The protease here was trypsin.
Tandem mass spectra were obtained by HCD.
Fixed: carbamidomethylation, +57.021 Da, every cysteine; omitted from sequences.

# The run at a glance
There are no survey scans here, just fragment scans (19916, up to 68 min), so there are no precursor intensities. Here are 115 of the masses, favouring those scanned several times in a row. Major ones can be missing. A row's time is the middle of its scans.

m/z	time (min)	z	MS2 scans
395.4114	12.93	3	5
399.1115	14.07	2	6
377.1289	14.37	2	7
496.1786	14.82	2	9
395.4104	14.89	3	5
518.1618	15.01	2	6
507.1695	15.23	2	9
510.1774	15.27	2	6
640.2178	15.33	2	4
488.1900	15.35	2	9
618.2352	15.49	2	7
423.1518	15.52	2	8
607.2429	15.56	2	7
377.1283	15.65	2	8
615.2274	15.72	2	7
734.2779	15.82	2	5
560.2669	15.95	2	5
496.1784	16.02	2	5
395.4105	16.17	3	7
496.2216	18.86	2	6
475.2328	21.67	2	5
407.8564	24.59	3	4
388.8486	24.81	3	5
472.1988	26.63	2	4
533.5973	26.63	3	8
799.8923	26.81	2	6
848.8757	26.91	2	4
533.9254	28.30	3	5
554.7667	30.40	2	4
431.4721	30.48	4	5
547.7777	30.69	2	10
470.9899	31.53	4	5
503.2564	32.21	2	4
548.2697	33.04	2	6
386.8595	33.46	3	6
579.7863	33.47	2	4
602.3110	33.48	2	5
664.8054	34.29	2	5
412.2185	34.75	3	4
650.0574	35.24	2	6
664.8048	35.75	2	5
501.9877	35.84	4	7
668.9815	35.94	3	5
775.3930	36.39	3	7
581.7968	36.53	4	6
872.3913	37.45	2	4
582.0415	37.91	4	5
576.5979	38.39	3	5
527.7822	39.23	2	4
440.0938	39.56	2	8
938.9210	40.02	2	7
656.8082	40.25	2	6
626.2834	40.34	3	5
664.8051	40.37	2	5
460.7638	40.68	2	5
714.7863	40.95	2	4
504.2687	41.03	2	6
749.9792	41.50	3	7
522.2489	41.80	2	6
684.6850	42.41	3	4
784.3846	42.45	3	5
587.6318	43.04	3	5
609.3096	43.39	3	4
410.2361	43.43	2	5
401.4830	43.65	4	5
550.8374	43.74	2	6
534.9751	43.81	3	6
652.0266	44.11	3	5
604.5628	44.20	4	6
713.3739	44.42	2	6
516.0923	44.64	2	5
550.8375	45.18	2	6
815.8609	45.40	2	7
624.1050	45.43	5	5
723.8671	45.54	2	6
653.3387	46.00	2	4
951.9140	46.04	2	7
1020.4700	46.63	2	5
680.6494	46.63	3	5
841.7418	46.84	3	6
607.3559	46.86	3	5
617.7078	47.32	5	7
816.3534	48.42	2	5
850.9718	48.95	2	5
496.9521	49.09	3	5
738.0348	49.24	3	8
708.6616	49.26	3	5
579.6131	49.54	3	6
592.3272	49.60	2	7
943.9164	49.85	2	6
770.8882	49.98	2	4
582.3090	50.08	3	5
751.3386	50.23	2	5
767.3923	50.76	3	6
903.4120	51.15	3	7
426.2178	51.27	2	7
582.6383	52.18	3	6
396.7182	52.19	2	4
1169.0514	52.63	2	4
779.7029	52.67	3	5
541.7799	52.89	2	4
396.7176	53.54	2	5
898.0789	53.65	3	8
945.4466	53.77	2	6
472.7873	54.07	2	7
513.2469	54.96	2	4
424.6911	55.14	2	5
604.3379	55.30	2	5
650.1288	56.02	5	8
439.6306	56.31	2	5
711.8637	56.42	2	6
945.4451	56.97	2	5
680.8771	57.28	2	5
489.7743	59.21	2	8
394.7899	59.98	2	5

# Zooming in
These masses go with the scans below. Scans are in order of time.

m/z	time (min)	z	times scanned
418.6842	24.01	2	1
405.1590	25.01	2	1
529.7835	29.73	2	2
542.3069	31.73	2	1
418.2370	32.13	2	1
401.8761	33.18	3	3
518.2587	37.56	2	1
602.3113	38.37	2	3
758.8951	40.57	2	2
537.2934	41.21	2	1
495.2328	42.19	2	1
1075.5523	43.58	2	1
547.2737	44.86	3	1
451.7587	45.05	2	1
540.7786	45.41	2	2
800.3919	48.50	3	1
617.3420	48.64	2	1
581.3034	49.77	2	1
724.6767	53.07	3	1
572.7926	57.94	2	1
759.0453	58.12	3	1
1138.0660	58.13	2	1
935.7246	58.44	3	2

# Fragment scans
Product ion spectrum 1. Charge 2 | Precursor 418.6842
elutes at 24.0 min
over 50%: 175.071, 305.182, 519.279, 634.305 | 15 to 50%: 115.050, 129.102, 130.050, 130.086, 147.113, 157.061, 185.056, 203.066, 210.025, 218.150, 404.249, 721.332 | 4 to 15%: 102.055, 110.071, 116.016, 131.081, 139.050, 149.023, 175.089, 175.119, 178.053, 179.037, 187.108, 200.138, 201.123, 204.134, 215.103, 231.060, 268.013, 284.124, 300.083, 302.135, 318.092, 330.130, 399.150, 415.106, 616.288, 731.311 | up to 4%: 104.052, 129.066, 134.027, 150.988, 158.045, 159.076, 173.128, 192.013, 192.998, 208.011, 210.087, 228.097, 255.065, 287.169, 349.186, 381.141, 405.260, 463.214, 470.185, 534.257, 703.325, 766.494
Peak assignments:
y1 +K 147.113
y2 +A 218.150
y3 +S 305.182
y4 +V 404.249
y5 +D 519.279
y6 +D 634.305
y7 +S 721.332
b2 +DS 203.066
b3 +D 318.092
y1-H2O 129.102
y1-NH3 130.086
y2-H2O 200.138
y2-NH3 201.123
y3-H2O 287.169
y6-H2O 616.288
y7-H2O 703.325
b2-H2O 185.056
b3-H2O 300.083
b4-H2O 415.106
a2 175.071
internal-SA-CO 131.081
internal-SA 159.076
internal-VS 187.108
internal-DV 215.103
internal-DD 231.060
internal-DVS-H2O 284.124
internal-DVS 302.135
internal-DDV 330.130
Peptide call: DSDDVSAK (very high)

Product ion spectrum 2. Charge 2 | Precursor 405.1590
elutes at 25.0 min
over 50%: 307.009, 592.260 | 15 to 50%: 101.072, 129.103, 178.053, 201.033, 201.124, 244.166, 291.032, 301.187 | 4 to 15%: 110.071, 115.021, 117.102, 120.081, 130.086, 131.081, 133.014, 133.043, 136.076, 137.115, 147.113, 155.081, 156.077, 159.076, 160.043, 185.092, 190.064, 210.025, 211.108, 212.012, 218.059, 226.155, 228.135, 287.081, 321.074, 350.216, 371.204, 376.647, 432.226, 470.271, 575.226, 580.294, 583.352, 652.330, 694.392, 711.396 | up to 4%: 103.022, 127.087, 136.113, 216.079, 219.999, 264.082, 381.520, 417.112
Peak assignments:
y1 +K 147.113
y2 +P 244.166
y3 +G 301.187
y4 +M 432.226
y5 +C 592.260
y6 2+ +C 376.647
b2 +GC 218.059
y1-H2O 129.103
y1-NH3 130.086
y2-H2O 226.155
y5-NH3 575.226
a2 190.064
immonium C(cam) 133.043
Peptide call: GCCMGPK (very high)

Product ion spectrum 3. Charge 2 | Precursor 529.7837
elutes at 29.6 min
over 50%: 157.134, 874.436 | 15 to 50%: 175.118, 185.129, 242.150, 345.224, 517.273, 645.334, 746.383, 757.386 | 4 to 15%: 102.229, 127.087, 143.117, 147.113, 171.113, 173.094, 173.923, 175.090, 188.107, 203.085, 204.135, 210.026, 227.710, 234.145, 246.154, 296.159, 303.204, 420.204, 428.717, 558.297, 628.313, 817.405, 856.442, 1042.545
Peak assignments:
y1 +R 175.118
y2 +A 246.154
y3 +V 345.224
y5 +GD 517.273
y6 +Q 645.334
y7 +T 746.383
y8 +A 817.405
y9 +G 874.436
b2 +AL 185.129
b3 +G 242.150
y6-NH3 628.313
y9-H2O 2+ 428.717
a2 157.134
internal-LG-CO 143.117
internal-LG 171.113
internal-AT 173.094
Peptide call: ALGATQGDVAR (very high)

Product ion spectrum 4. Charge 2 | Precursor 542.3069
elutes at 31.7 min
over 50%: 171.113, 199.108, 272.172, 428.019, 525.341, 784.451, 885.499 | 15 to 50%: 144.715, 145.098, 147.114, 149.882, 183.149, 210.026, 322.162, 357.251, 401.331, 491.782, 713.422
Peak assignments:
y1 +K 147.114
y3 +PI 357.251
y5 +PA 525.341
y7 +ST 713.422
y8 +A 784.451
y9 +T 885.499
y10 2+ +P 491.782
b2 +TP 199.108
a2 171.113
Peptide call: TPTASTPAPIK (very high)

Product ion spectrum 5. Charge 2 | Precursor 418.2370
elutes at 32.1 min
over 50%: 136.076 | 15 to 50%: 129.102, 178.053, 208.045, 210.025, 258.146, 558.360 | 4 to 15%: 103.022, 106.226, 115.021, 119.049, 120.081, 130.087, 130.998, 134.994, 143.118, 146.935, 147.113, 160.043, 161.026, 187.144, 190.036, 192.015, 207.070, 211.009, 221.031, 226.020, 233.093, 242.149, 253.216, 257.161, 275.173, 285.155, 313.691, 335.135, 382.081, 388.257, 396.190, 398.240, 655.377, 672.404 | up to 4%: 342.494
Peak assignments:
y1 +K 147.113
y2 +Q 275.173
y3 +I 388.257
y5 +GL 558.360
y6 +N 672.404
b3 +YNG 335.135
y1-H2O 129.102
y1-NH3 130.087
y2-H2O 257.161
y2-NH3 258.146
y6-NH3 655.377
internal-NGL 285.155
internal-NGLI 398.240
immonium Y 136.076
Peptide call: YNGLIQK (very high)

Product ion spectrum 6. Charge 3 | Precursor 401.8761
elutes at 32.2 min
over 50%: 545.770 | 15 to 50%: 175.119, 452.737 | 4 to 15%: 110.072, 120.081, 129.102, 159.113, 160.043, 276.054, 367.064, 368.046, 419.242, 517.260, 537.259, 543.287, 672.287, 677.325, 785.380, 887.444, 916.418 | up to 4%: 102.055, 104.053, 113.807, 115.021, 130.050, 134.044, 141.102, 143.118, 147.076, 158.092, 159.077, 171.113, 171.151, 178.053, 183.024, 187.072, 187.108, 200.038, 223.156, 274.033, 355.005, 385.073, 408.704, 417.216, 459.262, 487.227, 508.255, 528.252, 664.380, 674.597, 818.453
Peak assignments:
y1 +R 175.119
y3 +LM 419.242
y5 +EE 677.325
y6 2+ +R 417.216
y7 2+ +A 452.737
y8 2+ +E 517.260
y9 2+ +G 545.770
b2 +IG 171.113
b7 785.380
y1-NH3 158.092
y6-NH3 2+ 408.704
y7-NH3 887.444
y8-H2O 2+ 508.255
y9-NH3 2+ 537.259
a2 143.118
internal-GE-CO 159.077
internal-GE 187.072
immonium E 102.055
immonium M 104.053
Peptide call: IGEAREELMR (very high)

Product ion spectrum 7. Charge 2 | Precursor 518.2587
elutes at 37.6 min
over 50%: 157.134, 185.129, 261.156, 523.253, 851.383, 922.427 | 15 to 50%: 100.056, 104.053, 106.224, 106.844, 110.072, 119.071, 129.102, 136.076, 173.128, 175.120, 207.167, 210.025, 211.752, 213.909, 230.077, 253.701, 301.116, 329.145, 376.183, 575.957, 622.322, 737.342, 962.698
Peak assignments:
y2 +NK 261.156
y3 +D 376.183
y4 +F 523.253
y5 +V 622.322
y6 +D 737.342
y7 +N 851.383
y8 +A 922.427
b2 +LA 185.129
y1-H2O 129.102
a2 157.134
internal-ND 230.077
internal-AND 301.116
internal-NDV 329.145
Peptide call: LANDVFDNK (very high)

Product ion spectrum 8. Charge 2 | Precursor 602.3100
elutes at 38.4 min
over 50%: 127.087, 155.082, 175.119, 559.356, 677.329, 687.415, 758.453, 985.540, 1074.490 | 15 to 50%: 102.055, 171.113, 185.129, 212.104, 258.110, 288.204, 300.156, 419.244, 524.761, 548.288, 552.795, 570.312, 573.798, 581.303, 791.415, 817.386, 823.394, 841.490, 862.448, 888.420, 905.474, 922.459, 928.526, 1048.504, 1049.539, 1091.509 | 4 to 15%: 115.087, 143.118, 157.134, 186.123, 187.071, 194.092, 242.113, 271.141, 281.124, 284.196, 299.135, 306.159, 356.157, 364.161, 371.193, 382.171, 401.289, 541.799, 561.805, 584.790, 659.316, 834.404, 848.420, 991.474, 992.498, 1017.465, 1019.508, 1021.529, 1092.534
Same neutral mass as scan 6, at another charge, but 6 min later. The peaks in common include that scan's b2, y1, y3 and y5.
Peak assignments:
y1 +R 175.119
y2 +M 306.159
y3 +L 419.244
y4 +E 548.288
y5 +E 677.329
b2 +IG 171.113
b3 +E 300.156
b4 +A 371.193
y5-H2O 659.316
a2 143.118
immonium E 102.055
Peptide call: IGEAREELMR (very high)

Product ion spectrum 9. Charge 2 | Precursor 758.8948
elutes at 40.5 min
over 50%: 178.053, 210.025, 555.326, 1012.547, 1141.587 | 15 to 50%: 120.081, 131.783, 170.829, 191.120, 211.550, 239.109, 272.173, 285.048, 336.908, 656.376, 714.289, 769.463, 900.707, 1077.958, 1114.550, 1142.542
Peak assignments:
y2 +PR 272.173
y5 +PSV 555.326
y6 +T 656.376
y7 +I 769.463
y9 +NE 1012.547
y10 +E 1141.587
a2 191.120
immonium F 120.081
Peptide call: FARENEITPSVPR picked at isotope +1 (high)

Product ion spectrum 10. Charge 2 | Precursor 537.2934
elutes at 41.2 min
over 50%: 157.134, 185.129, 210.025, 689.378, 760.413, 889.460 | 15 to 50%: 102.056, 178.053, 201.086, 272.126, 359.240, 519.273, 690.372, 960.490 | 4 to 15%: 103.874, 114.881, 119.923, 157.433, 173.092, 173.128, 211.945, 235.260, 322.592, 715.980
Peak assignments:
y3 +ALR 359.240
y4 +C 519.273
y6 +GL 689.378
y7 +A 760.413
y8 +E 889.460
y9 +A 960.490
b2 +LA 185.129
a2 157.134
internal-AE-CO 173.092
internal-AE 201.086
internal-AEA 272.126
immonium E 102.056
Peptide call: LAEAGLCALR (very high)

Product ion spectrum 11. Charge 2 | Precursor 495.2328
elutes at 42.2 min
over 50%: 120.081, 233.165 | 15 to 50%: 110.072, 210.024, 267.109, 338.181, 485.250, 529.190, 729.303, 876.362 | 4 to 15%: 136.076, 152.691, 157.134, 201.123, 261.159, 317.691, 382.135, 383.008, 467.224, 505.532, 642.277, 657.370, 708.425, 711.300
Peak assignments:
y4 529.190
y5 +L 642.277
y6 +S 729.303
y7 +F 876.362
b2 +LF 261.159
y6-H2O 711.300
a2 233.165
internal-SL 201.123
internal-HE 267.109
internal-SLH 338.181
internal-HED 382.135
internal-SLHE 467.224
internal-FSLH 485.250
immonium H 110.072
immonium F 120.081
Peptide call: LFSLHEDE (very high)

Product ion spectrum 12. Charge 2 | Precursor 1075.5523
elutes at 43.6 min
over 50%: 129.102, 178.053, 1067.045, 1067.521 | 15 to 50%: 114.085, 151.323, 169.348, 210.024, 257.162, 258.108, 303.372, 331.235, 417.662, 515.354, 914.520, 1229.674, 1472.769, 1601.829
Peak assignments:
y3 +AIK 331.235
y5 +AL 515.354
y9 914.520
y14 1472.769
y15 +E 1601.829
b2 +QE 258.108
y1-H2O 129.102
precursor-NH3 2+ 1067.045
Peptide call: QEYKENETTLAEAQALAIK (high)

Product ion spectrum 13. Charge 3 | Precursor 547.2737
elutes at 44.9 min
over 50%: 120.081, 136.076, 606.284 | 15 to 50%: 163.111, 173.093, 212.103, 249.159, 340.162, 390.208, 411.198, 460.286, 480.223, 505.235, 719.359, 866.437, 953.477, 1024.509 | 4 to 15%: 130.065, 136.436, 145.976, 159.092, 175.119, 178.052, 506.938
Peak assignments:
y1 +R 175.119
y3 +NT 390.208
y4 +D 505.235
y5 +T 606.284
y6 +I 719.359
y7 +F 866.437
y8 +S 953.477
y9 +A 1024.509
a2 249.159
internal-PN 212.103
internal-PNQ 340.162
internal-PNQA 411.198
immonium F 120.081
immonium Y 136.076
Peptide call: LYPNQASFITDNTR (very high)

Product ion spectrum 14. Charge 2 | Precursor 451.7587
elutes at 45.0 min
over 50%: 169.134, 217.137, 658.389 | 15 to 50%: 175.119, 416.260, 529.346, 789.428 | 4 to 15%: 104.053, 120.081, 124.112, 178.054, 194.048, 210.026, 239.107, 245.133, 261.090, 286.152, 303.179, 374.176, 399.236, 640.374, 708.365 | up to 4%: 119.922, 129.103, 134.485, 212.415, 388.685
Peak assignments:
y1 +R 175.119
y2 +Q 303.179
y3 +L 416.260
y4 +L 529.346
y5 +E 658.389
y6 +M 789.428
b2 +LM 245.133
b3 +E 374.176
y2-NH3 286.152
y3-NH3 399.236
y5-H2O 640.374
a2 217.137
internal-ME 261.090
immonium M 104.053
Peptide call: LMELLQR (very high)

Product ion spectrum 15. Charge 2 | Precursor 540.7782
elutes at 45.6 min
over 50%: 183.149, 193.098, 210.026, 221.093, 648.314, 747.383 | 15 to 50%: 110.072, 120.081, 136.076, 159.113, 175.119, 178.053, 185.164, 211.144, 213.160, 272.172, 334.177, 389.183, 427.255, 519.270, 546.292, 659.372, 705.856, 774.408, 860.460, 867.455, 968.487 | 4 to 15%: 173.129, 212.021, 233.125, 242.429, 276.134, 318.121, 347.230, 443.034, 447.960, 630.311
Peak assignments:
y1 +R 175.119
y4 +ALC 519.270
y5 +E 648.314
y6 +V 747.383
y7 +L 860.460
b2 +GY 221.093
b3 +L 334.177
y2-NH3 318.121
a2 193.098
internal-LV-CO 185.164
internal-LV 213.160
immonium Y 136.076
Peptide call: GYLVEALCR (very high)

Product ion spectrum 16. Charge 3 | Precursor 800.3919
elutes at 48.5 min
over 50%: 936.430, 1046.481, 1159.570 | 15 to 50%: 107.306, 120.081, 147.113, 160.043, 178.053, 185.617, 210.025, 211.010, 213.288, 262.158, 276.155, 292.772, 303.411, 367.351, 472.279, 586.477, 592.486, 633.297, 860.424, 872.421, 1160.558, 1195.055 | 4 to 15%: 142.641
Peak assignments:
y1 +K 147.113
y2 +E 276.155
y4 +PV 472.279
y8 936.430
b5 633.297
b7 +LN 860.424
b9 +AD 1046.481
b10 +L 1159.570
immonium F 120.081
Peptide call: ARFEELNADLFRSTM[Oxidation]EPVEK picked at isotope +1 (high)

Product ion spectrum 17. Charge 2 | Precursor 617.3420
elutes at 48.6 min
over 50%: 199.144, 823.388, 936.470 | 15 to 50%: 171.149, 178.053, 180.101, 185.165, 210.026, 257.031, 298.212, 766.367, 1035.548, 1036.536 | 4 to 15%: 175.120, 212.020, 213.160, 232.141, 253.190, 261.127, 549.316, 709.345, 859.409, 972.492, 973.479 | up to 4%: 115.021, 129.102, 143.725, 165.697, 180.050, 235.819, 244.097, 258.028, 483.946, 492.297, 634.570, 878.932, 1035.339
Peak assignments:
y1 +R 175.120
y2 +G 232.141
y4 +FI 492.297
y5 +G 549.316
y6 +C 709.345
y7 +G 766.367
y8 +G 823.388
y9 +L 936.470
y10 +V 1035.548
b2 +VV 199.144
b3 +V 298.212
a2 171.149
internal-VL-CO 185.165
internal-VL 213.160
Peptide call: VVVLGGCGFIGR (very high)

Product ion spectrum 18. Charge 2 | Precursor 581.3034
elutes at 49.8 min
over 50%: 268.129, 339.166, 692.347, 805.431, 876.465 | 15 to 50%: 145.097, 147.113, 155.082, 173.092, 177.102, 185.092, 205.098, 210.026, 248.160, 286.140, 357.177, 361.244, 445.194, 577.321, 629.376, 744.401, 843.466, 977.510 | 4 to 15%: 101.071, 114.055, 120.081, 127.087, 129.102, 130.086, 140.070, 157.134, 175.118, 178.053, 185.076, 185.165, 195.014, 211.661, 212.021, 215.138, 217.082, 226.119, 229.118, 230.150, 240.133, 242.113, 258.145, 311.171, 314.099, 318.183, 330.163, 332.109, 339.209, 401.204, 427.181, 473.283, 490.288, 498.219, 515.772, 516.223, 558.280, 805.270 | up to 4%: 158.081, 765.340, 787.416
Peak assignments:
y1 +K 147.113
y2 +T 248.160
y3 +I 361.244
y4 +E 490.288
y5 +S 577.321
y6 +D 692.347
y7 +L 805.431
y8 +A 876.465
y9 +T 977.510
b1 +[Acetyl]-A 114.055
b2 +A 185.092
b3 +T 286.140
b4 +A 357.177
y1-H2O 129.102
y1-NH3 130.086
y2-H2O 230.150
y7-H2O 787.416
y10-H2O 2+ 515.772
b3-H2O 268.129
b4-H2O 339.166
a3 258.145
internal-AT-CO 145.097
internal-AT-H2O 155.082
internal-AT 173.092
internal-IT 215.138
internal-SE 217.082
internal-LD 229.118
internal-DSE-H2O 314.099
internal-SEI 330.163
internal-DSE 332.109
internal-TALD 401.204
internal-LDSE 445.194
Peptide call: [Acetyl]-AATALDSEITK (very high)

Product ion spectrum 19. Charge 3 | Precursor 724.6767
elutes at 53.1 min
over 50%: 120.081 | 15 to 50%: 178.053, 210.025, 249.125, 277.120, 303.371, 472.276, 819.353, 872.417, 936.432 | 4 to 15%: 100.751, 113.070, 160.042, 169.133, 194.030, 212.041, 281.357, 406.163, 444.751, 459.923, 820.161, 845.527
Peak assignments:
y4 472.276
y8 936.432
b2 +FE 277.120
b3 +E 406.163
a2 249.125
immonium F 120.081
Peptide call: FEELN[Deamidated]ADLFRSTM[Oxidation]EPVEK (low); FEELNADLFRSTM[Oxidation]EPVEK picked at isotope +1 (very low)

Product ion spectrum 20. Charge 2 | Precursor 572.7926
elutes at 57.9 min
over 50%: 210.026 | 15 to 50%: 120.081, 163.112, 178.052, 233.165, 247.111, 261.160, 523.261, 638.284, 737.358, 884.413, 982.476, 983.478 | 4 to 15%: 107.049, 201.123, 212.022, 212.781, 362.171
Peak assignments:
y5 523.261
y6 +D 638.284
y7 +V 737.358
y8 +F 884.413
b2 +LF 261.160
a2 233.165
internal-FVD 362.171
immonium F 120.081
Peptide call: LFFVDFGGSR (high)

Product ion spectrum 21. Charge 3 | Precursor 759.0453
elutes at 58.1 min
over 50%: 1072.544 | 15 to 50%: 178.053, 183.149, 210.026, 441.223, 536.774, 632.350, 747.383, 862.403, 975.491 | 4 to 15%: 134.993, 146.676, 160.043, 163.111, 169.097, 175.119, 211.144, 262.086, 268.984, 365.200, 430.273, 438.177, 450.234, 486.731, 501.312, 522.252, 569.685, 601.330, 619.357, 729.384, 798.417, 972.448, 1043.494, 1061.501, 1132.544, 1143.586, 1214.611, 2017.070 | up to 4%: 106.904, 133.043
Peak assignments:
y1 +R 175.119
y4 +ALA 430.273
y5 +A 501.312
y6 +M 632.350
y7 +D 747.383
y8 +D 862.403
y9 +L 975.491
y10 +P 1072.544
y10 2+ 536.774
y11 +A 1143.586
y12 +A 1214.611
b2 +AP 169.097
b6 601.330
b7 +Q 729.384
b10 +CTA 1061.501
b11 +A 1132.544
b9-H2O 972.448
b10-H2O 1043.494
internal-PL-CO 183.149
internal-PL 211.144
internal-CT 262.086
immonium C(cam) 133.043
Peptide call: APVYGLQCTAAAPLDDMAALAR (very high)

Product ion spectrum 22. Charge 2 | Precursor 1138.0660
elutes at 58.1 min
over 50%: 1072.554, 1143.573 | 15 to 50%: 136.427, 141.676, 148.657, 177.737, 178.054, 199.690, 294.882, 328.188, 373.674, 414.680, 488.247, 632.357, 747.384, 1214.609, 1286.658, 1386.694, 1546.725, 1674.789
The same neutral mass as scan 21, in a different charge state and at about the same time. Recurring here: scan 21's y6, y7, y10, y11 and y12.
Peak assignments:
y6 632.357
y7 +D 747.384
y10 +PLD 1072.554
y11 +A 1143.573
y12 +A 1214.609
y14 +TA 1386.694
y15 +C 1546.725
y16 +Q 1674.789
b5 488.247
Peptide call: APVYGLQCTAAAPLDDMAALAR (high)

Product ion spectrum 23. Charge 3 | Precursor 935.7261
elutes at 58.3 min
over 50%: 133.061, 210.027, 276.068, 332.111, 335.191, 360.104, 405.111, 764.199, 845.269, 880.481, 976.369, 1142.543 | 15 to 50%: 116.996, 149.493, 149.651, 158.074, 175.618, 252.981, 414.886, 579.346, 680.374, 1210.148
Peak assignments:
y3 +STK 335.191
y6 +MTL 680.374
y8 +SL 880.481
y10 +DM[Oxidation] 1142.543
b2 +DC 276.068
b3 +E 405.111
b6 +DDE 764.199
b8 +VL 976.369
b7-H2O 845.269
internal-DSE 332.111
internal-EDD 360.104
Peptide call: DCEDDEVLDSEDLQDM[Oxidation]SLMTLSTK (high)

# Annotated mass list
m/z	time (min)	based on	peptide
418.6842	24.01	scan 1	DSDDVSAK
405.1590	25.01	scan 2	GCCMGPK
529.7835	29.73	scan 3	ALGATQGDVAR
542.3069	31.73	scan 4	TPTASTPAPIK
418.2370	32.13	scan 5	YNGLIQK
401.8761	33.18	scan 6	IGEAREELMR
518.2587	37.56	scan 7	LANDVFDNK
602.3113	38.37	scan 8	IGEAREELMR
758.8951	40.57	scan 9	FARENEITPSVPR picked at isotope +1
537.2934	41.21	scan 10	LAEAGLCALR
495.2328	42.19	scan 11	LFSLHEDE
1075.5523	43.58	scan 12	QEYKENETTLAEAQALAIK
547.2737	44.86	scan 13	LYPNQASFITDNTR
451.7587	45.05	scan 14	LMELLQR
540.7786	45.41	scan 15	GYLVEALCR
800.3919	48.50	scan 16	ARFEELNADLFRSTM[Oxidation]EPVEK picked at isotope +1
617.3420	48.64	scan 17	VVVLGGCGFIGR
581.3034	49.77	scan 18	[Acetyl]-AATALDSEITK
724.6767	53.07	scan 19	FEELN[Deamidated]ADLFRSTM[Oxidation]EPVEK (uncertain)
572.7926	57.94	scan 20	LFFVDFGGSR
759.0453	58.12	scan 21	APVYGLQCTAAAPLDDMAALAR
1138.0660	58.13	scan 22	APVYGLQCTAAAPLDDMAALAR
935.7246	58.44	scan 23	DCEDDEVLDSEDLQDM[Oxidation]SLMTLSTK